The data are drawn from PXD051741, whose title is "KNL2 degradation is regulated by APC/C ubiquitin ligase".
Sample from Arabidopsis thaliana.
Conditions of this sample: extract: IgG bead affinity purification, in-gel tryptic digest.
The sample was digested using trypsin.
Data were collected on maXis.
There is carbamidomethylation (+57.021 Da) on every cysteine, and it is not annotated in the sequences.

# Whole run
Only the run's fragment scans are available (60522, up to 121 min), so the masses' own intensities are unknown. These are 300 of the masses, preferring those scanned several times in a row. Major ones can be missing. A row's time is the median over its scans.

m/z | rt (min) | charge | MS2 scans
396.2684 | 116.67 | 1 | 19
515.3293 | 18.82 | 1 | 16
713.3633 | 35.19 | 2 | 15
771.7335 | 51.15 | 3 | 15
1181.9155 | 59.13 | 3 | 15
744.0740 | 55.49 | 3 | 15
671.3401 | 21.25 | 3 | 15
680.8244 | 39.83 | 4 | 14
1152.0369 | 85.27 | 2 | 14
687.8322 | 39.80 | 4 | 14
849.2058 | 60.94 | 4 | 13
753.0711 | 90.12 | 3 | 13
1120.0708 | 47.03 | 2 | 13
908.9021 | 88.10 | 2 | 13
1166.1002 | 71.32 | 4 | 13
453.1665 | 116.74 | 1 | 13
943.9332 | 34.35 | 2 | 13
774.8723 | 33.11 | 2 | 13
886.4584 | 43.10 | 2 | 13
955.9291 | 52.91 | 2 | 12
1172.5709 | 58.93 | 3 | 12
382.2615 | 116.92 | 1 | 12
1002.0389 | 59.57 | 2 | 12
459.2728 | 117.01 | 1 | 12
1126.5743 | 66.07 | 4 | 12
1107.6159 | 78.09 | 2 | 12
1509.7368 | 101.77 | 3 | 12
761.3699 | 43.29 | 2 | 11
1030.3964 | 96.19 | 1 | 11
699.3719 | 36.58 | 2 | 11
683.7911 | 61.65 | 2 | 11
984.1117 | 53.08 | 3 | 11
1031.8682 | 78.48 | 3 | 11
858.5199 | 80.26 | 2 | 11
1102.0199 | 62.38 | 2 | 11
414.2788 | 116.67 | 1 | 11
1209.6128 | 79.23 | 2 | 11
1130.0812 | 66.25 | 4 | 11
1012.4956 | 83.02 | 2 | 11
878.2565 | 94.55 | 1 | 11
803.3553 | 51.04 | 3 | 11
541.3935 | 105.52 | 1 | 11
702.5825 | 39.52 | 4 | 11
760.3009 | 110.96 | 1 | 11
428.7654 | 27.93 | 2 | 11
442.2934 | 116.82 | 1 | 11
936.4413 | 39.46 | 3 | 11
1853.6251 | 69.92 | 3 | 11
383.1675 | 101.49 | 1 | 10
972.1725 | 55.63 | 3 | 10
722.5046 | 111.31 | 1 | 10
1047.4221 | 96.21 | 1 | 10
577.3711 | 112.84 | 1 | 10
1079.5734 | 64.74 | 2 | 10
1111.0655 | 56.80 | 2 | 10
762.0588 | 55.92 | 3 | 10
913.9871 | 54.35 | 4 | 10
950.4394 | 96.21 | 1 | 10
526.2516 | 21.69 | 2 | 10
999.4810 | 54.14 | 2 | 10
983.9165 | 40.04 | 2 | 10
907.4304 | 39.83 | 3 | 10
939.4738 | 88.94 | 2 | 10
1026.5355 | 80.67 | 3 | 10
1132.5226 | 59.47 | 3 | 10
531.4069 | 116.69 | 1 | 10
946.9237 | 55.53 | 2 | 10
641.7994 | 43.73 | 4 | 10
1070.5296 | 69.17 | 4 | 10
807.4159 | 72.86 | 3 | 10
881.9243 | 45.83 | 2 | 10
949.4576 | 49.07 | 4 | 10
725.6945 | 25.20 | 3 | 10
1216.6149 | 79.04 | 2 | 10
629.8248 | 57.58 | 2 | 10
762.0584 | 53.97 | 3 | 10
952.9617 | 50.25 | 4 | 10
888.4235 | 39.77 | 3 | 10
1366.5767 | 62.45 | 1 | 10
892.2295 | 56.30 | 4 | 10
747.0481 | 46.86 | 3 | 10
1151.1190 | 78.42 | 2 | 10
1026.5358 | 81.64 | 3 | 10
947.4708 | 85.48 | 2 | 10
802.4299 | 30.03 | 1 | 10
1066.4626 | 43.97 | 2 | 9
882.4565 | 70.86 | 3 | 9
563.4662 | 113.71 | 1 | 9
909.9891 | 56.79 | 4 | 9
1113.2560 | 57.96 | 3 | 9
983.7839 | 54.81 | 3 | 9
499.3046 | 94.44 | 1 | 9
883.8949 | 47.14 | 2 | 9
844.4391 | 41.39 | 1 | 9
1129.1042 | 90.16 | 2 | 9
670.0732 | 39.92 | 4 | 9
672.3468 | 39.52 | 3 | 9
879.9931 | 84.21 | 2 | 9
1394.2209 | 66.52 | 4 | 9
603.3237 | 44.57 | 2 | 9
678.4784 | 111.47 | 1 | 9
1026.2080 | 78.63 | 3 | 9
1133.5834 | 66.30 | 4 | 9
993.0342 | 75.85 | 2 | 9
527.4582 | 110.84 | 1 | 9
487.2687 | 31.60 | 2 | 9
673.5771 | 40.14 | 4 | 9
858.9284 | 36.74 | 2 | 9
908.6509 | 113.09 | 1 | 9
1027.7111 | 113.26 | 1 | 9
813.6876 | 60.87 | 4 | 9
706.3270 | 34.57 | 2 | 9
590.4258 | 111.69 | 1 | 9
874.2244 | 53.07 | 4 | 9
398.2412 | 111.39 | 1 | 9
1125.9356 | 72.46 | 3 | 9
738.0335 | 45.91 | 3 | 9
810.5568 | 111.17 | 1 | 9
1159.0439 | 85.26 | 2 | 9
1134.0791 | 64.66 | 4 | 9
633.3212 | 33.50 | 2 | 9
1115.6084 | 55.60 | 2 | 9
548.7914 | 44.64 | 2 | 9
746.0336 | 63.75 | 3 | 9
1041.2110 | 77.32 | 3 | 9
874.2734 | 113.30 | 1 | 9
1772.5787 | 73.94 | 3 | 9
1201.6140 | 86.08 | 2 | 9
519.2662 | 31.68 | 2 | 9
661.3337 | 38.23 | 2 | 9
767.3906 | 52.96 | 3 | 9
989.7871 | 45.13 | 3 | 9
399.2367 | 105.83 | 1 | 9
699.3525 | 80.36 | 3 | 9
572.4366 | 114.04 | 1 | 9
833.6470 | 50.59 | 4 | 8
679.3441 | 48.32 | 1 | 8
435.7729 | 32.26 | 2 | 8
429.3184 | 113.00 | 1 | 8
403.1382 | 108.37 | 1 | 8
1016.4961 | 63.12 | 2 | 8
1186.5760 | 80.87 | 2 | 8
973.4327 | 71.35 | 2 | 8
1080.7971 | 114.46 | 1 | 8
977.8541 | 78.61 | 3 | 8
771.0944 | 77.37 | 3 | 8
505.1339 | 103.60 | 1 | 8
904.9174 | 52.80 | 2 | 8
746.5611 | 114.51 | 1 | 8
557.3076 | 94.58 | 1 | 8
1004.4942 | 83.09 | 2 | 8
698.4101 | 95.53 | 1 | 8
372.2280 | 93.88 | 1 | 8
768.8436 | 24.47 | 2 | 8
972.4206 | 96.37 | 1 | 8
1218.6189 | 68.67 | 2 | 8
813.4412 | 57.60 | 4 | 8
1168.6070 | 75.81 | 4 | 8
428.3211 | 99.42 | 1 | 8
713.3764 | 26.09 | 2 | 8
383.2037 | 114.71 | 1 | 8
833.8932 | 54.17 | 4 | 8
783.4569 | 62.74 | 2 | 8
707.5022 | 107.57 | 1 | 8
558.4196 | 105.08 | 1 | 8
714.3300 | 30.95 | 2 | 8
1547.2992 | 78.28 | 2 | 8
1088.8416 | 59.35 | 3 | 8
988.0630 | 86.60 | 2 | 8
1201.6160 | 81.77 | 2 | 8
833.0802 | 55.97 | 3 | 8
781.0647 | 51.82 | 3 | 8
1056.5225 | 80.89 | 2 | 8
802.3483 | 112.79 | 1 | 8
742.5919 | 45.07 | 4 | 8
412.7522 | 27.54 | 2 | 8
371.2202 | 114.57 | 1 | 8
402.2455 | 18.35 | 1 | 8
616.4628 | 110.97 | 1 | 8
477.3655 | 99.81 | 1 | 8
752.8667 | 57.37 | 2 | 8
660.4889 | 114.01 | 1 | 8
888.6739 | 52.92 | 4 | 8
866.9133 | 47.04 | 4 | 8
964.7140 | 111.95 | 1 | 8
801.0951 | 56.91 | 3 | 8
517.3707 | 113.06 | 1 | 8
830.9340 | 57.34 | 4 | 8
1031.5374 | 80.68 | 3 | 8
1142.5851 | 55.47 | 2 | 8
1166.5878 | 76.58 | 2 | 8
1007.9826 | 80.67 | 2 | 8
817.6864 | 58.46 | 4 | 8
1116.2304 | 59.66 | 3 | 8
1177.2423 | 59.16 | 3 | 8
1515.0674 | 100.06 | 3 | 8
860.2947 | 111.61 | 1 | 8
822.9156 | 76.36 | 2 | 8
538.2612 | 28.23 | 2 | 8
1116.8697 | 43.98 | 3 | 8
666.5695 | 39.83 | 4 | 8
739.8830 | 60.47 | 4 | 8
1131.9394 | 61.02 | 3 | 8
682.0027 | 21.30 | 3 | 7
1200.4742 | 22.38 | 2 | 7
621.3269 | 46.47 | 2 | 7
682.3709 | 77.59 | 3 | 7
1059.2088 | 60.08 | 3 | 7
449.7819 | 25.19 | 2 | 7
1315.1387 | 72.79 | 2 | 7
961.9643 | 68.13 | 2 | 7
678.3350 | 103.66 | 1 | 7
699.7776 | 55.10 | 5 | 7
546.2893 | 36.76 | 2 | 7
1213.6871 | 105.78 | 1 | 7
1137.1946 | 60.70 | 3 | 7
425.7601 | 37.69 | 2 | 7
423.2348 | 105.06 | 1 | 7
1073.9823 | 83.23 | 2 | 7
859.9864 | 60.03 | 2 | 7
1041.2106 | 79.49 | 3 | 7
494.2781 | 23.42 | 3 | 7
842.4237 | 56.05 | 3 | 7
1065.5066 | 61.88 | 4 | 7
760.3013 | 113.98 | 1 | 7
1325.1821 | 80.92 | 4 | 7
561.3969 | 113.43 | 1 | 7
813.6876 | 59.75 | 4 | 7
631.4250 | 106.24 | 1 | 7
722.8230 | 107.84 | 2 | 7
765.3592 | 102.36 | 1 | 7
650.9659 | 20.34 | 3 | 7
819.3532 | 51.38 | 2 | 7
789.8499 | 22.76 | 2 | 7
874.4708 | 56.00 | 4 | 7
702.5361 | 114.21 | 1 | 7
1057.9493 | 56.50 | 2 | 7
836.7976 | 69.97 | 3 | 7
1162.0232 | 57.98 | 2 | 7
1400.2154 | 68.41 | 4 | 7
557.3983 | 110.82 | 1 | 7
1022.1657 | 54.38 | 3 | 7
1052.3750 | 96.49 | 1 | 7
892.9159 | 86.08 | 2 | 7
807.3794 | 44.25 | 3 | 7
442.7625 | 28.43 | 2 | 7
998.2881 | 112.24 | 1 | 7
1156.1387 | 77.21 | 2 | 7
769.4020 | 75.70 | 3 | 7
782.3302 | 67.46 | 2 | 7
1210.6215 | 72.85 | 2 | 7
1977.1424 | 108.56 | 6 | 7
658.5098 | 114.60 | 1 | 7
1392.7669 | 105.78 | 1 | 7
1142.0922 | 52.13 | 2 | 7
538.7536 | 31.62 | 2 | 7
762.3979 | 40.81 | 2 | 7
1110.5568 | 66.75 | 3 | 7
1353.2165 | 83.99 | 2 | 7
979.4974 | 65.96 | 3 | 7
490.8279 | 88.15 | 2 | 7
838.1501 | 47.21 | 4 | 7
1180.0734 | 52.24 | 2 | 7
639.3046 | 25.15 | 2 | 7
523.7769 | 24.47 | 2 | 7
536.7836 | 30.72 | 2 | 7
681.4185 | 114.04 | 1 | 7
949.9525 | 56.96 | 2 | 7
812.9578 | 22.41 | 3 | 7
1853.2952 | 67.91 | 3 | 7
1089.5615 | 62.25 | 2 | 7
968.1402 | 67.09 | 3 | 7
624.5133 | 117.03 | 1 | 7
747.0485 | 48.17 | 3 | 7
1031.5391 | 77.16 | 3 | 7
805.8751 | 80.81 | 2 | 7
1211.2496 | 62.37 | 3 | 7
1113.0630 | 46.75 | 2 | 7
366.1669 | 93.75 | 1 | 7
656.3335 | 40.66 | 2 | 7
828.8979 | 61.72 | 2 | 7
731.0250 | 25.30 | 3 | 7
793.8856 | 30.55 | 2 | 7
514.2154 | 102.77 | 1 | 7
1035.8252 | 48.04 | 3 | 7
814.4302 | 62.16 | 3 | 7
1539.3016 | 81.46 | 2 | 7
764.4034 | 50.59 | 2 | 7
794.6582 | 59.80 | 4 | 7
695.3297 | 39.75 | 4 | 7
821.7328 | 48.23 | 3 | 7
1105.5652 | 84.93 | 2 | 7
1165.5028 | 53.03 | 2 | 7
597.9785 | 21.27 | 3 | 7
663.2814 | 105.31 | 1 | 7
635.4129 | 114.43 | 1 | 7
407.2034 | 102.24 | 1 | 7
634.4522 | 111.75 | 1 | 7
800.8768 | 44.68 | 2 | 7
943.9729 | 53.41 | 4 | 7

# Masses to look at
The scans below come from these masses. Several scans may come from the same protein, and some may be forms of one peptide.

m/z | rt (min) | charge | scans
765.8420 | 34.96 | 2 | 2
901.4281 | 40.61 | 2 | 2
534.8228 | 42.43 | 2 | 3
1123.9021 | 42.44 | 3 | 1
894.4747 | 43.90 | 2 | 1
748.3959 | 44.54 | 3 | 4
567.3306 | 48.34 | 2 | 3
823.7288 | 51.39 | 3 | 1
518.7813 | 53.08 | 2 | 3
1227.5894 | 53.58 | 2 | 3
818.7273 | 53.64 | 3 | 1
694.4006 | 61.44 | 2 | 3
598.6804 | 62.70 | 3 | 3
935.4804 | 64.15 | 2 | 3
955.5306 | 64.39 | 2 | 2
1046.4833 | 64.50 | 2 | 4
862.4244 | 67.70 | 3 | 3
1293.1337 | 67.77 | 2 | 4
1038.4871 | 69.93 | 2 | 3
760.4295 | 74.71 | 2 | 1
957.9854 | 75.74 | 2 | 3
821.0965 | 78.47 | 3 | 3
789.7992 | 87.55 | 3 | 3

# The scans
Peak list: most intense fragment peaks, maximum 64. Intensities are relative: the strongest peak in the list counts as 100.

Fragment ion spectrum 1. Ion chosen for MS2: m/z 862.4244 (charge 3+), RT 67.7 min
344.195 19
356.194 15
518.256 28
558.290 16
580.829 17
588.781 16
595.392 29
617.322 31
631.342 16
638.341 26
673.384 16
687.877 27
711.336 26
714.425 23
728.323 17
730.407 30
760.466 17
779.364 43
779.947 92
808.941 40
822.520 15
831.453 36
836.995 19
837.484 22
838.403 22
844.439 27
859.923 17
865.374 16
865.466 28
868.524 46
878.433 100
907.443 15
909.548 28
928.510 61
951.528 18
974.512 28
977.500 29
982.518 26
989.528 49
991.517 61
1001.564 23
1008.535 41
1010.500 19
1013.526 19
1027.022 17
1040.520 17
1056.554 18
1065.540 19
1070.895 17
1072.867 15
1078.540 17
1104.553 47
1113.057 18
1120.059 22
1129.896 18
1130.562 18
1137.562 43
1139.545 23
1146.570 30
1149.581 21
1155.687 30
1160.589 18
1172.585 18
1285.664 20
Fragment annotation: {"518.256": "y4", "617.322": "y5", "730.407": "y6", "831.453": "y7", "1001.564": "y9", "728.323": "b6"}
Call: YLSSNYPALESTEEGLTLVDDLR
Assignment confidence: 0.90

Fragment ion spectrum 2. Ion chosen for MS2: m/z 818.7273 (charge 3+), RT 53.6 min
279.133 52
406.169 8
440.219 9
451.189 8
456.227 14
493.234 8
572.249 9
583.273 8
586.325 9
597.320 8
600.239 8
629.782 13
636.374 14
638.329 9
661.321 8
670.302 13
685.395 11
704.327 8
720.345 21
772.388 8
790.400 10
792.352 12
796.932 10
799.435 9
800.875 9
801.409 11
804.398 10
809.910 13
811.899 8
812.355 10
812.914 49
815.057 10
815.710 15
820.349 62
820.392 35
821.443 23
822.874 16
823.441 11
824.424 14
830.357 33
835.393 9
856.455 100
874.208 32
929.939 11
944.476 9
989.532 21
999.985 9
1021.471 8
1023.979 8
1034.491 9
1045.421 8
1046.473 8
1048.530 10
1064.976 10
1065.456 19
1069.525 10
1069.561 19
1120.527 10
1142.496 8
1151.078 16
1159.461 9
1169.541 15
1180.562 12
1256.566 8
Fragment annotation: {"636.374": "y6", "799.435": "y7", "856.455": "y8", "1069.561": "y10", "812.914": "y15^2+", "830.357": "b7", "1169.541": "b10", "1256.566": "b11", "804.398": "y15-NH3^2+", "812.355": "b7-H2O", "670.302": "int. PEISEN"}
Call: VLDEPEM[Oxidation]PEISENVGYTAAFVK
Assignment confidence: 0.90

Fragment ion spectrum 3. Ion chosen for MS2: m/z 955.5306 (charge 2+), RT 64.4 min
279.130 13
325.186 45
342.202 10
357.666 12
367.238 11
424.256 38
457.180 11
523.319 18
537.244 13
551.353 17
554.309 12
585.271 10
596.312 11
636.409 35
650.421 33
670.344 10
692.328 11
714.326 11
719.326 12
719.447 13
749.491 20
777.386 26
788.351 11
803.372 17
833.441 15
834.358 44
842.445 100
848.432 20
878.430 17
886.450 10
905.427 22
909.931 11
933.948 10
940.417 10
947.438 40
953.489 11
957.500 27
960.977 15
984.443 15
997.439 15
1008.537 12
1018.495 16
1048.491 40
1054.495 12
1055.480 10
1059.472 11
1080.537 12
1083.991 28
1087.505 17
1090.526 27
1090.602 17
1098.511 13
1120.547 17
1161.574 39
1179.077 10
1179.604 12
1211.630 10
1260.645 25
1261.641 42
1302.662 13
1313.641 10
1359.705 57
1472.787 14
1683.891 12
Fragment annotation: {"719.326": "y6", "834.358": "y7", "947.438": "y8", "1048.491": "y9", "1161.574": "y10", "1260.645": "y11", "1359.705": "y12", "1472.787": "y13", "1683.891": "y15", "842.445": "y15^2+", "551.353": "b5", "650.421": "b6", "749.491": "b7", "833.441": "y15-H2O^2+", "325.186": "int. LPN", "424.256": "int. PNIV", "523.319": "int. PNIVV", "636.409": "int. PNIVVL"}
Call: ILPNIVVLTIDQDSDVR
Assignment confidence: 0.99

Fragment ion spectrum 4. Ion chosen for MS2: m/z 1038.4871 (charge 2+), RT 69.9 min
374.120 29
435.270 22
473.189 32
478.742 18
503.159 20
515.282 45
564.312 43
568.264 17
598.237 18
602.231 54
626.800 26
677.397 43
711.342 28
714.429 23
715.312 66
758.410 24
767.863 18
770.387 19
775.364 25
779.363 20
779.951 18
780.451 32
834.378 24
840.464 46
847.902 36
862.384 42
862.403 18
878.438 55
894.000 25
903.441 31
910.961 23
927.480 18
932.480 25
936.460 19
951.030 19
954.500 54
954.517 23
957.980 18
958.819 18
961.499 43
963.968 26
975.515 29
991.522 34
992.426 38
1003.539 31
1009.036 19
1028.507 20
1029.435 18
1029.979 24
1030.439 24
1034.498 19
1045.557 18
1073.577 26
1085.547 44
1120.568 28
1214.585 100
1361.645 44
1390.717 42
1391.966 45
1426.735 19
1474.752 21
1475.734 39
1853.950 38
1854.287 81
Fragment annotation: {"435.270": "y3", "564.312": "y4", "677.397": "y5", "840.464": "y6", "954.500": "y7", "1085.547": "y8", "1214.585": "y9", "1361.645": "y10", "1474.752": "y11", "473.189": "b4", "602.231": "b5", "715.312": "b6", "862.384": "b7", "1029.979": "prec-NH3^2+", "374.120": "int. EDE", "503.159": "int. EDEE"}
Call: VEDEEIFEMNYIEFIR
Assignment confidence: 0.99

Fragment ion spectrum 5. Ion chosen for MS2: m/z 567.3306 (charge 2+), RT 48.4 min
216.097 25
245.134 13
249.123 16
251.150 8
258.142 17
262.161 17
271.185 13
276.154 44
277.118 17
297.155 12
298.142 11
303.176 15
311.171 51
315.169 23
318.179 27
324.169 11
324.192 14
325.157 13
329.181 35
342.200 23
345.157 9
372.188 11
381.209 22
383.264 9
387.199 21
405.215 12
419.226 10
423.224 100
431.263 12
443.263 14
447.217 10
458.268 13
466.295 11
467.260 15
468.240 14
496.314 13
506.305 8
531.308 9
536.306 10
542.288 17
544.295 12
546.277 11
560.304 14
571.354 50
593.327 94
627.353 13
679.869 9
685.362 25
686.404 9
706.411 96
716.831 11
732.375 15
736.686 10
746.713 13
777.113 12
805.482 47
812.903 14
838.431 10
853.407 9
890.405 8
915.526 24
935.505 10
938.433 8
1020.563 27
Fragment annotation: {"276.154": "y2", "423.224": "y3", "536.306": "y4", "593.327": "y5", "706.411": "y6", "805.482": "y7", "1020.563": "y9", "329.181": "b3", "258.142": "y2-H2O", "405.215": "y3-H2O", "915.526": "y8-H2O", "458.268": "y8-H2O^2+", "311.171": "b3-H2O", "216.097": "int. SQ", "249.123": "int. FE-CO", "277.118": "int. FE", "318.179": "int. GIF", "383.264": "int. VLGI", "431.263": "int. LGIF"}
Call: LSQVLGIFEK
Assignment confidence: 0.99

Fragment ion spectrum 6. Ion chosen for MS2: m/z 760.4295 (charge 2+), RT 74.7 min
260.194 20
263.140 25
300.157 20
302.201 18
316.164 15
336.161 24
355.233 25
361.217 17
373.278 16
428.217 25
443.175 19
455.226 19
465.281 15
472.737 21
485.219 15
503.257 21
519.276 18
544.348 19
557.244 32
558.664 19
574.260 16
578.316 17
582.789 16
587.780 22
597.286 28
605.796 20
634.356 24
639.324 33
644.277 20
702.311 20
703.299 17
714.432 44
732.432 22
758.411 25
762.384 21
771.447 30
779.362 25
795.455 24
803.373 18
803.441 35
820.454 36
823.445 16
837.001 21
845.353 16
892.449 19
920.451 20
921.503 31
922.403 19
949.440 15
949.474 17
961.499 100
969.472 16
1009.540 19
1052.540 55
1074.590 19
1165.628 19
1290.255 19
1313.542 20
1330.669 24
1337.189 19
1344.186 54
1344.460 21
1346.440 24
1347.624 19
Fragment annotation: {"260.194": "y2", "820.454": "y7", "921.503": "y8", "1052.540": "y9", "1165.628": "y10", "355.233": "b3", "1074.590": "b9"}
Call: LLQLMTNLFDALK
Assignment confidence: 0.99

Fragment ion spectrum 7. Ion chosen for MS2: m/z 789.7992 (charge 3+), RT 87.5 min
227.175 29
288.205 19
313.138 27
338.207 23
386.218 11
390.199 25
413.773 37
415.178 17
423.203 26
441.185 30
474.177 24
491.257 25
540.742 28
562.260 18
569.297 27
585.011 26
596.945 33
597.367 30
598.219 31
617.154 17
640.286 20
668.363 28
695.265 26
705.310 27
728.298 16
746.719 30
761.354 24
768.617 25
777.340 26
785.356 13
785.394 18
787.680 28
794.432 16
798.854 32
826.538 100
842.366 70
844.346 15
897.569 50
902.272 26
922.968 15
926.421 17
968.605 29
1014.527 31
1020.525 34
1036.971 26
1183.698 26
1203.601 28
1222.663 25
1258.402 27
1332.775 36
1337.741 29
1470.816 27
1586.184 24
Fragment annotation: {"826.538": "y8", "413.773": "y8^2+", "897.569": "y9", "968.605": "y10", "1183.698": "y13", "227.175": "b2", "1470.816": "b15", "390.199": "int. LEF"}
Call: LLPLLASSLEFGSAAAPALTALLK
Assignment confidence: 0.60
Other possibilities: anything else (confidence 0.40)

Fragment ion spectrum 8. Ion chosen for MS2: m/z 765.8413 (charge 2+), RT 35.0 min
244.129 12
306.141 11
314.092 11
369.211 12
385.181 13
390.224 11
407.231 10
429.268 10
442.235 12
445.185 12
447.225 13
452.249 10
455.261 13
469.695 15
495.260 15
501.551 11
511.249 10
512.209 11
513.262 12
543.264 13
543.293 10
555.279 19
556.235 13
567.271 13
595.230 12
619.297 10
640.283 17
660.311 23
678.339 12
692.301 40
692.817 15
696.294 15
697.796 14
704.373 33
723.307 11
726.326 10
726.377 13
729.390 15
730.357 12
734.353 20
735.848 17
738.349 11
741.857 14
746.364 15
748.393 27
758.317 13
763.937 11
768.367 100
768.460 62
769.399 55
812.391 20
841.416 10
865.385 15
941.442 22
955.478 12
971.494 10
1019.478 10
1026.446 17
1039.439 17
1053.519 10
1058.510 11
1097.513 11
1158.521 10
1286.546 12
Fragment annotation: {"407.231": "y3", "812.391": "y6", "941.442": "y7", "1286.546": "y10", "692.301": "y11^2+", "748.393": "y6-CH4SO"}
Call: FPESEENQYLM[Oxidation]K
Assignment confidence: 0.90

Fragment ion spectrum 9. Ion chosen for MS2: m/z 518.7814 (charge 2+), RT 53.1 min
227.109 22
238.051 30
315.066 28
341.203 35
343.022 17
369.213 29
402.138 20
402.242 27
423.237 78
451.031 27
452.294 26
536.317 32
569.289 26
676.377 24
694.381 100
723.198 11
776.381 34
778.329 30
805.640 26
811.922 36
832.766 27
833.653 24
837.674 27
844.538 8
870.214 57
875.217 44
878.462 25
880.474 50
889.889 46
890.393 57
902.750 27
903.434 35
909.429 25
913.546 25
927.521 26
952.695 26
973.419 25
Fragment annotation: {"423.237": "y3", "536.317": "y4", "694.381": "y6", "880.474": "y7", "676.377": "y6-H2O"}
Call: GVWSALFTR
Assignment confidence: 0.99

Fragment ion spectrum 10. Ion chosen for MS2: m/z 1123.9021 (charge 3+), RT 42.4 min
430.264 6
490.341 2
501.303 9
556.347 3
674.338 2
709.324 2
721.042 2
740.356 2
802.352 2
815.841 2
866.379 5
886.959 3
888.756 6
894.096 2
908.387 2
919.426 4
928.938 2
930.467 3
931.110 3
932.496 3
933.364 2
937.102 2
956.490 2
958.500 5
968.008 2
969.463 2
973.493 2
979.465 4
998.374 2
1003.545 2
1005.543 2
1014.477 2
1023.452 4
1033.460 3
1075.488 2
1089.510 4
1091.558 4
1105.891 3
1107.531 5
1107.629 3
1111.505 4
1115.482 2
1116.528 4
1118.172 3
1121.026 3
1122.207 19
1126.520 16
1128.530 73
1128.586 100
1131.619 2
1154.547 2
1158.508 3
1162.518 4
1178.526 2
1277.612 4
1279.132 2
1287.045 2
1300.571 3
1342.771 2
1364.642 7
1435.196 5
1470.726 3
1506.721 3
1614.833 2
Fragment annotation: {"430.264": "y4", "501.303": "y5", "1091.558": "y11", "1277.612": "y13", "1364.642": "y14", "1506.721": "y16", "973.493": "y21^2+", "932.496": "b20^2+", "968.008": "b21^2+", "1003.545": "b22^2+", "1435.196": "b31^2+", "1470.726": "b32^2+"}
Call: GKPLEQAPLASSSSAPSLAAAASN[Deamidated]ATSTATEAPSVK
Assignment confidence: 0.55
Other possibilities: anything else (confidence 0.45)

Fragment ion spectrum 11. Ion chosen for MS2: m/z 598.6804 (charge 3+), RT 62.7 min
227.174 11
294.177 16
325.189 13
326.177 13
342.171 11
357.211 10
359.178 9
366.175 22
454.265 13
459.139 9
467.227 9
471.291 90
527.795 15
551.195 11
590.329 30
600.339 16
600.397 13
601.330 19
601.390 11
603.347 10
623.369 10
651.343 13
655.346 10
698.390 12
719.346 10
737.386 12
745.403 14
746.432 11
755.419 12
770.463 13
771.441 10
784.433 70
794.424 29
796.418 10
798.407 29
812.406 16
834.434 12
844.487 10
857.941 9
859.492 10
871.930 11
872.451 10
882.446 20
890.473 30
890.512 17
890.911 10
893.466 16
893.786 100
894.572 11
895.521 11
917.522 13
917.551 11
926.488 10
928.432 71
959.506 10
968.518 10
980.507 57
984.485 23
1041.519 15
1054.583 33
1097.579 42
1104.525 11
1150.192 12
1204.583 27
Fragment annotation: {"471.291": "y4", "770.463": "y6", "917.522": "y7", "1054.583": "y8", "527.795": "y8^2+", "698.390": "y11^2+", "784.433": "y13^2+", "227.174": "b2", "357.211": "y3-NH3", "454.265": "y4-NH3", "859.492": "b8-H2O", "325.189": "int. IPN", "366.175": "int. VEH"}
Call: IITAIVEHFWIPNLK
Assignment confidence: 0.90

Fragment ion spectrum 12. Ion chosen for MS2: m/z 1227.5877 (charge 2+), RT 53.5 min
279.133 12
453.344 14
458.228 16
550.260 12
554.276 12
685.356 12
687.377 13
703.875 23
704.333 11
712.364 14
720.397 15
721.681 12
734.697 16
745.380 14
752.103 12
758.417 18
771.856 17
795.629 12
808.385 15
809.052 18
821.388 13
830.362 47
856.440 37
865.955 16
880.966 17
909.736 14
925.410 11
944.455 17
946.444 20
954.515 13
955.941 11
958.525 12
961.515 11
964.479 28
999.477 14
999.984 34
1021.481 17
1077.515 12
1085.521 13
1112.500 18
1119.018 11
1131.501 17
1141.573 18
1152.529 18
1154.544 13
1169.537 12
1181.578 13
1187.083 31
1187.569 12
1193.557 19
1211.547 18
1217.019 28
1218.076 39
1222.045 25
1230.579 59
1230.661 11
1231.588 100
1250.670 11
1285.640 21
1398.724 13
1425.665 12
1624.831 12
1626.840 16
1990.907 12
The same neutral mass as scan 2, at another charge and at about the same time. The peaks in common include scan 2's b7, b10 and y8.
Fragment annotation: {"856.440": "y8", "1285.640": "y12", "1398.724": "y13", "1624.831": "y15", "999.477": "y18^2+", "554.276": "b5", "830.362": "b7", "1169.537": "b10", "1990.907": "b18", "1181.578": "y11-NH3", "1112.500": "y20-H2O^2+"}
Call: VLDEPEM[Oxidation]PEISENVGYTAAFVK
Assignment confidence: 0.90

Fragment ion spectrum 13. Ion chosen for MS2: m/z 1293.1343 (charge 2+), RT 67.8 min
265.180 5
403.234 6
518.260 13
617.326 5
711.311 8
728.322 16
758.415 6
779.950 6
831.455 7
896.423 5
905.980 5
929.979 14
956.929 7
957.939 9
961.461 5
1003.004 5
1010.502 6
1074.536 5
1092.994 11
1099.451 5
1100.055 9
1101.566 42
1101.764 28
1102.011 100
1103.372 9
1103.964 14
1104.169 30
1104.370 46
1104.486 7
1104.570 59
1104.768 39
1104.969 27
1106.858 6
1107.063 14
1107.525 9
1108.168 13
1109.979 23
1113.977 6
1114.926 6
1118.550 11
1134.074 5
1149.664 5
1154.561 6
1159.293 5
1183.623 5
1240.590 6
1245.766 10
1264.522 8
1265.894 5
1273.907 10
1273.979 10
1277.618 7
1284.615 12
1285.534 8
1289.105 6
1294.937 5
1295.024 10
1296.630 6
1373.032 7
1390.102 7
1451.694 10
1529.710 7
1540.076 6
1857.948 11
The same neutral mass as scan 1, at another charge and at about the same time. Shared peaks include scan 1's b6, y4, y5 and y7.
Fragment annotation: {"403.234": "y3", "518.260": "y4", "617.326": "y5", "831.455": "y7", "1857.948": "y17", "728.322": "b6", "896.423": "b8", "711.311": "b6-NH3", "1284.615": "prec-NH3^2+"}
Call: YLSSNYPALESTEEGLTLVDDLR
Assignment confidence: 0.90

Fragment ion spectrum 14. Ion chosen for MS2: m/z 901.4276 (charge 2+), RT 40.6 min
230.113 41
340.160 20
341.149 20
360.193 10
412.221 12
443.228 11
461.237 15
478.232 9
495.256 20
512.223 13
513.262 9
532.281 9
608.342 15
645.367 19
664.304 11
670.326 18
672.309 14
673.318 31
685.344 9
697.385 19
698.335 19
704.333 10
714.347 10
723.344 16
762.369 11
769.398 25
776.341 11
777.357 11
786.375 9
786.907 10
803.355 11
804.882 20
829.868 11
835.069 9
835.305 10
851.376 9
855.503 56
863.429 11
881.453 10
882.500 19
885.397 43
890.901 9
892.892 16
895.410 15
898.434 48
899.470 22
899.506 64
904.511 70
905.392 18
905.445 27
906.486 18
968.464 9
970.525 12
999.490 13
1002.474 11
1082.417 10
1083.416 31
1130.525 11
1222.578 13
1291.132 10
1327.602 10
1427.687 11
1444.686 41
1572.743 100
Fragment annotation: {"230.113": "y2", "670.326": "b6", "769.398": "b7", "898.434": "b8", "999.490": "b9", "1130.525": "b10", "673.318": "b12^2+", "1444.686": "b13", "1572.743": "b14", "340.160": "y3-H2O", "341.149": "y3-NH3", "1327.602": "b12-H2O", "664.304": "b12-H2O^2+"}
Call: HGQAYLVETMNTVQPN
Assignment confidence: 0.99

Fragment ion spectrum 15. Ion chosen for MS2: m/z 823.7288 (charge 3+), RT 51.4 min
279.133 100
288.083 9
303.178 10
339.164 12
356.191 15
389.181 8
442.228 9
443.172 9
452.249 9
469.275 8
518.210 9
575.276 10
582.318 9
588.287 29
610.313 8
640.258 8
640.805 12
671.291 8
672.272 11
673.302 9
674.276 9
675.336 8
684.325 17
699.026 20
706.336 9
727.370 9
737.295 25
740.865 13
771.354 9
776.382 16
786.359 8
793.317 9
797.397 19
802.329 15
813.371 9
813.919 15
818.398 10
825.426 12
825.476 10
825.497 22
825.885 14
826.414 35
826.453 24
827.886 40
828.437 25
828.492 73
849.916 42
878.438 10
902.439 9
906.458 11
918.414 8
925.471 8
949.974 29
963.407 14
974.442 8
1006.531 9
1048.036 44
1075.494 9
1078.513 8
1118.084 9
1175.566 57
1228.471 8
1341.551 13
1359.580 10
Fragment annotation: {"303.178": "y3", "640.805": "y13^2+", "684.325": "y14^2+", "740.865": "y15^2+", "776.382": "y16^2+", "849.916": "y17^2+", "906.458": "y18^2+", "949.974": "y19^2+", "1048.036": "y21^2+", "288.083": "b3", "771.354": "b8", "918.414": "b9", "640.258": "b7-H2O", "1075.494": "b22-NH3^2+"}
Call: DDGSPVSIFALSGNNAQDGHLAAGR
Assignment confidence: 0.90

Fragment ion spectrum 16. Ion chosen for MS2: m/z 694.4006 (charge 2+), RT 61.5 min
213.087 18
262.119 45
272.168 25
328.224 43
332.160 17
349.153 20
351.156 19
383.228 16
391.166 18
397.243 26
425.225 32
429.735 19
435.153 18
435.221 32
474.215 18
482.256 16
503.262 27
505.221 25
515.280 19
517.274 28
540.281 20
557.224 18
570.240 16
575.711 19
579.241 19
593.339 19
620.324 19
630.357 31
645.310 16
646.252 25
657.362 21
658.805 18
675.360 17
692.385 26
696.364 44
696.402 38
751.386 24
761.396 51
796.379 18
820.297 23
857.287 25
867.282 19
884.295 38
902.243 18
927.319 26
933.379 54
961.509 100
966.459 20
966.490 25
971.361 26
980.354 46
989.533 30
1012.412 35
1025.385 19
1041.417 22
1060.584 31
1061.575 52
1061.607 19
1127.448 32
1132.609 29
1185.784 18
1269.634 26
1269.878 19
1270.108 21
Fragment annotation: {"272.168": "y2", "517.274": "y5", "630.357": "y6", "761.396": "y7", "961.509": "y9", "1060.584": "y10", "328.224": "b3"}
Call: TLIVSLMLSASPR
Assignment confidence: 0.99

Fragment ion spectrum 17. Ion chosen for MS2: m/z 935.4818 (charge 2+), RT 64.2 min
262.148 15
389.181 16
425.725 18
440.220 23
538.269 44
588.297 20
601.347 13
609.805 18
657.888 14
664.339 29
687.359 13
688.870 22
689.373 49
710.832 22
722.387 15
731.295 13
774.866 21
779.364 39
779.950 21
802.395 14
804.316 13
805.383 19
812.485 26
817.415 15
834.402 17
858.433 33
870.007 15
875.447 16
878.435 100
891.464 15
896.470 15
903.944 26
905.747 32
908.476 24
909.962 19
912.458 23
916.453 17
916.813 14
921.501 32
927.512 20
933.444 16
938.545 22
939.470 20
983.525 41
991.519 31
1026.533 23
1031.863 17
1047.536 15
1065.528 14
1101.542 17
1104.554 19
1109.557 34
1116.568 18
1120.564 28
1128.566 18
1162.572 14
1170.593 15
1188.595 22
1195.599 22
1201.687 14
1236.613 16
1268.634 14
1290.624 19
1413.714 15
Fragment annotation: {"538.269": "y4", "722.387": "y6", "908.476": "y8", "1413.714": "y12", "891.464": "y8-NH3"}
Call: TIIENLDYSVIAPYMK
Assignment confidence: 0.55
Other possibilities: anything else (confidence 0.45)

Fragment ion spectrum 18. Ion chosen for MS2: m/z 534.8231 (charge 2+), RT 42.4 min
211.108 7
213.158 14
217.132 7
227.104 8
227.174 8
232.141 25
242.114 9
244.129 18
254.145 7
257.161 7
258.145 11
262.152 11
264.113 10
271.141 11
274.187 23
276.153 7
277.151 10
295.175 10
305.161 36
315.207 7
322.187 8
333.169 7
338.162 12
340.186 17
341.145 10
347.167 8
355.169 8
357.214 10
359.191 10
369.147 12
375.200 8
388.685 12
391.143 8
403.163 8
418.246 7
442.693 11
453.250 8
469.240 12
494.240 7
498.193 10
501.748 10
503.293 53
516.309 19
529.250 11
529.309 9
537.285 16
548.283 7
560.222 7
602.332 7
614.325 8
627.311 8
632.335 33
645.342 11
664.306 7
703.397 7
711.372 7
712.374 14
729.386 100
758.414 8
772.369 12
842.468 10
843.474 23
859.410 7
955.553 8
Fragment annotation: {"262.152": "y2", "503.293": "y4", "632.335": "y5", "729.386": "y6", "842.468": "y7", "955.553": "y8", "227.174": "b2", "614.325": "y5-H2O", "711.372": "y6-H2O", "340.186": "int. LPE"}
Call: IILPELQSR
Assignment confidence: 0.99

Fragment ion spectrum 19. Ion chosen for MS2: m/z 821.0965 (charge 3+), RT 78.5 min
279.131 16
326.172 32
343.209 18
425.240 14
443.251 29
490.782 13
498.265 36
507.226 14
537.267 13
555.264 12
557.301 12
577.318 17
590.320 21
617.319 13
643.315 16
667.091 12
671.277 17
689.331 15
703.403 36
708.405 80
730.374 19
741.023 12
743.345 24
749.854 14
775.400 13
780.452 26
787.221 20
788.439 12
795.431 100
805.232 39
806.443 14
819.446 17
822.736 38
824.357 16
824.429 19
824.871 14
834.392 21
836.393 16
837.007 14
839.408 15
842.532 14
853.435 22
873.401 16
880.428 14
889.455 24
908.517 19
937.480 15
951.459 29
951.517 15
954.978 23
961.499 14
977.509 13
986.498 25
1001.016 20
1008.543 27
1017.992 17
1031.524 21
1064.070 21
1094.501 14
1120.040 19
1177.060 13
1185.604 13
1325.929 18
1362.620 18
Fragment annotation: {"498.265": "y4", "708.405": "y6", "795.431": "y7", "908.517": "y8", "443.251": "b4", "590.320": "b5", "703.403": "b6", "1001.016": "y17-H2O^2+", "326.172": "b3-H2O", "425.240": "b4-H2O"}
Call: ETLVFLSQCFLNTLSPIPEPR
Assignment confidence: 0.90

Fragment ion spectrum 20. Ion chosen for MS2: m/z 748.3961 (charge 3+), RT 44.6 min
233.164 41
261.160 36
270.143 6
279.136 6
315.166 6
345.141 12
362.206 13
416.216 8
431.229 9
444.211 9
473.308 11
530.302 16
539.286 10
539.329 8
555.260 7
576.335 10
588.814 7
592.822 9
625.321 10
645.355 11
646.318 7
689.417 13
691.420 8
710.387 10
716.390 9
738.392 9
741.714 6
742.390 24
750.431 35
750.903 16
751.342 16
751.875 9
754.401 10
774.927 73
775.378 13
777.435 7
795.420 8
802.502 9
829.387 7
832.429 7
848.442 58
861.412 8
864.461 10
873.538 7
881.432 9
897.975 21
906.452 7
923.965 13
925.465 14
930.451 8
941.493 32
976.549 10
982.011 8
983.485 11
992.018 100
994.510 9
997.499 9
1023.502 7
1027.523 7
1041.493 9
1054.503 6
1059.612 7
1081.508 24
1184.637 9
Fragment annotation: {"473.308": "y4", "645.355": "y6", "716.390": "y7", "976.549": "y9", "1184.637": "y11", "592.822": "y11^2+", "754.401": "y14^2+", "848.442": "y16^2+", "897.975": "y17^2+", "941.493": "y18^2+", "992.018": "y19^2+", "261.160": "b2", "362.206": "b3", "431.229": "b4-H2O", "530.302": "b5-H2O", "625.321": "b12-H2O^2+", "983.485": "b19-H2O^2+", "233.164": "a2", "742.390": "prec-H2O^3+"}
Call: FLTSVSTSVHHALFAGDNVIK
Assignment confidence: 0.99

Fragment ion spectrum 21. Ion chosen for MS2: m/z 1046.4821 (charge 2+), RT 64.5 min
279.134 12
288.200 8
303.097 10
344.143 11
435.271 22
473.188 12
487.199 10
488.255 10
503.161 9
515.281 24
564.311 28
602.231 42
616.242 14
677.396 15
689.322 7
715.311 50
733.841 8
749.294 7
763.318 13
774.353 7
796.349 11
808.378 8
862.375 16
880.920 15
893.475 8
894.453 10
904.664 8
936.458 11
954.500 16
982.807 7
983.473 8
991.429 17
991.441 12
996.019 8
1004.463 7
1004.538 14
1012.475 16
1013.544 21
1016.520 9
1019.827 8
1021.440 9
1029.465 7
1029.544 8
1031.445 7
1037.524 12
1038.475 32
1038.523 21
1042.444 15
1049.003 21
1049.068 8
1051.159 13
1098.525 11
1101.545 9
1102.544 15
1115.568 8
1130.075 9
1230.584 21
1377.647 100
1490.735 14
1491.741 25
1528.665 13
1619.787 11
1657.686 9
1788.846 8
Against scan 4, the neutral mass is about 15.99 Da heavier. The peaks in common include scan 4's b4, b5, b6, b7, y3, y4, y5 and y7. Moved by the same mass: that scan's y8 to 1101.545, y9 to 1230.584, y10 to 1377.647, y11 to 1490.735.
Fragment annotation: {"288.200": "y2", "435.271": "y3", "564.311": "y4", "677.396": "y5", "954.500": "y7", "1101.545": "y8", "1230.584": "y9", "1377.647": "y10", "689.322": "y10^2+", "1490.735": "y11", "1619.787": "y12", "344.143": "b3", "473.188": "b4", "602.231": "b5", "715.311": "b6", "862.375": "b7", "991.429": "b8", "1528.665": "b12", "1657.686": "b13", "487.199": "int. DEEI", "503.161": "int. EDEE", "1491.741": "y11 M+1"}
Call: VEDEEIFEM[Oxidation]NYIEFIR
Assignment confidence: 0.99

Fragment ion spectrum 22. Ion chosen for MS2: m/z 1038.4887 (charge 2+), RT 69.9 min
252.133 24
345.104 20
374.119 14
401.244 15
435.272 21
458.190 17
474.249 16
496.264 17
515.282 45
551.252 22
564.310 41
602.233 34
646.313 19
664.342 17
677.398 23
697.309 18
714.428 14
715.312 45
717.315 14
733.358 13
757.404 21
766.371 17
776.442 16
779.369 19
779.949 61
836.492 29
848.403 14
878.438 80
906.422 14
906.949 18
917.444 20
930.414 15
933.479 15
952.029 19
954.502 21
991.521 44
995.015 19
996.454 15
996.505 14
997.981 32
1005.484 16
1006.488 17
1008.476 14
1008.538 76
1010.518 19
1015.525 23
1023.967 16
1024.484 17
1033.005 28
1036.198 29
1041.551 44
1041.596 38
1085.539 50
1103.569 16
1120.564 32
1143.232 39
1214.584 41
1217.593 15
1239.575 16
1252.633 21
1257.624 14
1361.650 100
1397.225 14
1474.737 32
The same precursor as scan 4 and at about the same time. The peaks in common include scan 4's y3, y4, y5, y7, y8, y9, y10 and y11.
Fragment annotation: {"435.272": "y3", "564.310": "y4", "677.398": "y5", "954.502": "y7", "1085.539": "y8", "1214.584": "y9", "1361.650": "y10", "1474.737": "y11", "602.233": "b5", "715.312": "b6", "697.309": "b6-H2O", "374.119": "int. EDE"}
Call: VEDEEIFEMNYIEFIR
Assignment confidence: 0.90

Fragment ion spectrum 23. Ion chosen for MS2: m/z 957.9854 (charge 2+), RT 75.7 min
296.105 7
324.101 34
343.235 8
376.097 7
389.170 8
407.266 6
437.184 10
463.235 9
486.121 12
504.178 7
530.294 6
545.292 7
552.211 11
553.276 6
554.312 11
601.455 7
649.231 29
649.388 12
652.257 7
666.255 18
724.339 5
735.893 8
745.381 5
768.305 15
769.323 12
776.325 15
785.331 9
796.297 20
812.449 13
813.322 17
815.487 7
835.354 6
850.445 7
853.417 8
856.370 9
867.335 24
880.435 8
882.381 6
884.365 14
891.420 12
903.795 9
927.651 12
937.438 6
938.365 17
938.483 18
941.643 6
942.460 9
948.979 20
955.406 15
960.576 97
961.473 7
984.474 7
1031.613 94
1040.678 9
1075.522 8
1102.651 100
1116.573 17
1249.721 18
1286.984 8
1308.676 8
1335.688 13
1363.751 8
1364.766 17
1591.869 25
Fragment annotation: {"407.266": "y3", "649.388": "y5", "960.576": "y8", "1031.613": "y9", "1102.651": "y10", "1249.721": "y11", "1363.751": "y12", "1591.869": "y14", "324.101": "b2", "437.184": "b3", "552.211": "b4", "666.255": "b5", "813.322": "b6", "884.365": "b7", "955.406": "b8", "649.231": "b5-NH3", "796.297": "b6-NH3", "867.335": "b7-NH3", "938.365": "b8-NH3", "296.105": "a2", "785.331": "a6", "856.370": "a7", "948.979": "prec-H2O^2+"}
Call: YCLDNFAAPLTEIFLK
Assignment confidence: 0.99

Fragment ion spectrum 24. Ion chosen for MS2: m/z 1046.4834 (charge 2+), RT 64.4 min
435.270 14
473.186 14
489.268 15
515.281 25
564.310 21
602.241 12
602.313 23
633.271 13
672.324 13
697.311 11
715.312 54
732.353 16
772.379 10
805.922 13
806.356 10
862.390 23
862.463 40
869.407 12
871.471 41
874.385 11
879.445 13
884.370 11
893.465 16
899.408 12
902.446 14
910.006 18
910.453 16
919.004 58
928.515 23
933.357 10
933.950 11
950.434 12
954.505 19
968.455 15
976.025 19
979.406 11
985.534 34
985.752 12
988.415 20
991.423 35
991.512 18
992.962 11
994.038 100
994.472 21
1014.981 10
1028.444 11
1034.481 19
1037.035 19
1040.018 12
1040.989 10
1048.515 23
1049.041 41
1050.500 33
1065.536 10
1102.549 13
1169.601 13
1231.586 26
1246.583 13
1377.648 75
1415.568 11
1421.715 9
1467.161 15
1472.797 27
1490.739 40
Same precursor as scan 21 and at about the same time. Recurring here: that scan's b6, b7, b8, y3, y4, y7, y10 and y11.
Fragment annotation: {"435.270": "y3", "564.310": "y4", "954.505": "y7", "1377.648": "y10", "1490.739": "y11", "473.186": "b4", "715.312": "b6", "862.390": "b7", "991.423": "b8", "1415.568": "b11", "697.311": "b6-H2O"}
Call: VEDEEIFEM[Oxidation]NYIEFIR
Assignment confidence: 0.99

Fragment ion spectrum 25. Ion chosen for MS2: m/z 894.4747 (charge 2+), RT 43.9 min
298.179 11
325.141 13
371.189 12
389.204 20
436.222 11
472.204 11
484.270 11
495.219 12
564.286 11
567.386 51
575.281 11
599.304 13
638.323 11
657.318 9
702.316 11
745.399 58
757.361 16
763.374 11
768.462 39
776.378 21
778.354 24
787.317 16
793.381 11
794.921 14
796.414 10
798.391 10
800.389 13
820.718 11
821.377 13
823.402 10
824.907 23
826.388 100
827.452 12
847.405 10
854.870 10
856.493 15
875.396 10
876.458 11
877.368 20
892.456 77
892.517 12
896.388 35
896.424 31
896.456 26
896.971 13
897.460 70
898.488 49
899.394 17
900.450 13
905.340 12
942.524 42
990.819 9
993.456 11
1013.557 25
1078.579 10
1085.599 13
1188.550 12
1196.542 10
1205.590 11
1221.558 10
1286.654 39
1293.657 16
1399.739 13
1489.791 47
Fragment annotation: {"567.386": "y5", "768.462": "y8", "942.524": "y10", "1013.557": "y11", "1286.654": "y14", "1399.739": "y15", "389.204": "b4", "1221.558": "b14", "371.189": "b4-H2O", "599.304": "b6-H2O"}
Call: TSSLIDSAASSGGSPPILK
Assignment confidence: 0.90

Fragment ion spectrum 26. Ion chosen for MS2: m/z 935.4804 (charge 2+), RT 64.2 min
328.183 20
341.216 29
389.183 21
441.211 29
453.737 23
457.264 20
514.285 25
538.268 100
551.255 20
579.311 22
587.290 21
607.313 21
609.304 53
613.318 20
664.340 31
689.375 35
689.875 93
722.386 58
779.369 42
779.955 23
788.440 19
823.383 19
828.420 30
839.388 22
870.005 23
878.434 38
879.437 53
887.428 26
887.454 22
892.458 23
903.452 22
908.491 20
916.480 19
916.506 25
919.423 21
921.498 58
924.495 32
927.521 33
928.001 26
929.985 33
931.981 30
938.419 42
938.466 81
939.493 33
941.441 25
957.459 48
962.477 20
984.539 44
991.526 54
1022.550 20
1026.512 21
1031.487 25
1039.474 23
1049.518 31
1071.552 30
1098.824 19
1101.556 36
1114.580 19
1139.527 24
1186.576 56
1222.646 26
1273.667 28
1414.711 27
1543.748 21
Fragment annotation: {"441.211": "y3", "538.268": "y4", "609.304": "y5", "722.386": "y6", "908.491": "y8", "1071.552": "y9", "1186.576": "y10", "828.420": "y14^2+", "457.264": "b4", "962.477": "b8", "1049.518": "b9", "1031.487": "b9-H2O"}
Call: TIIENLDYSVIAPYMK
Assignment confidence: 0.90

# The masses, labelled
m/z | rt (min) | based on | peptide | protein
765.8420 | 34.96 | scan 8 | FPESEENQYLM[Oxidation]K | CAS
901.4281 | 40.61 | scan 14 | HGQAYLVETMNTVQPN | CAS
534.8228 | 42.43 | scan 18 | IILPELQSR | CAS
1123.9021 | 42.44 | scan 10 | GKPLEQAPLASSSSAPSLAAAASN[Deamidated]ATSTATEAPSVK (uncertain) | CTEXP, if the peptide is right
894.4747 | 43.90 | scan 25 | TSSLIDSAASSGGSPPILK | CAS
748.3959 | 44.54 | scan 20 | FLTSVSTSVHHALFAGDNVIK | CAS
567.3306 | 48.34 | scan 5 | LSQVLGIFEK | CAS
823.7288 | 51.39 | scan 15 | DDGSPVSIFALSGNNAQDGHLAAGR | CTEXP
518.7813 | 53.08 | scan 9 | GVWSALFTR | CAS
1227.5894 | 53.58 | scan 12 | VLDEPEM[Oxidation]PEISENVGYTAAFVK | CAS
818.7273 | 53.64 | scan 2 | VLDEPEM[Oxidation]PEISENVGYTAAFVK | CAS
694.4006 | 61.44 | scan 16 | TLIVSLMLSASPR | CAS
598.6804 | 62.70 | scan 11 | IITAIVEHFWIPNLK | CAS
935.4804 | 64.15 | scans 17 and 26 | TIIENLDYSVIAPYMK | CAS
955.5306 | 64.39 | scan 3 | ILPNIVVLTIDQDSDVR | CTEXP
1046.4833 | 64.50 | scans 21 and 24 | VEDEEIFEM[Oxidation]NYIEFIR | CAS
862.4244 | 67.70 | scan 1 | YLSSNYPALESTEEGLTLVDDLR | CAS
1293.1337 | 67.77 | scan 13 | YLSSNYPALESTEEGLTLVDDLR | CAS
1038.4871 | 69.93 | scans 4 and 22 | VEDEEIFEMNYIEFIR | CAS
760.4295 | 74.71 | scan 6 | LLQLMTNLFDALK | CAS
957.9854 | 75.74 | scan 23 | YCLDNFAAPLTEIFLK | CAS
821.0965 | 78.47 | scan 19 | ETLVFLSQCFLNTLSPIPEPR | CAS
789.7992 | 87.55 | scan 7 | LLPLLASSLEFGSAAAPALTALLK (uncertain) | CTEXP, if the peptide is right

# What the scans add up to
- Scans 1, 2, 4, 5, 6, 8, 9, 11, 12, 13, 14, 16, 18, 19, 20, 21, 22, 23, 24, 25 and 26: 16 peptides of Exportin-2 (CAS, Q9ZPY7). These scans cover residues 6-26, 96-108, 181-215, 254-276, 328-348, 363-378, 468-476, 555-579, 729-738, 755-779, 803-833 and 886-907 of its 972 residues. Scan 17 may belong here too.
- Scans 3 and 15: 2 peptides of Kinase family with ARM repeat domain-containing protein (CTEXP, F4II29). These scans cover residues 43-67 and 523-539 of its 798 residues. Scans 7 and 10 may belong here too.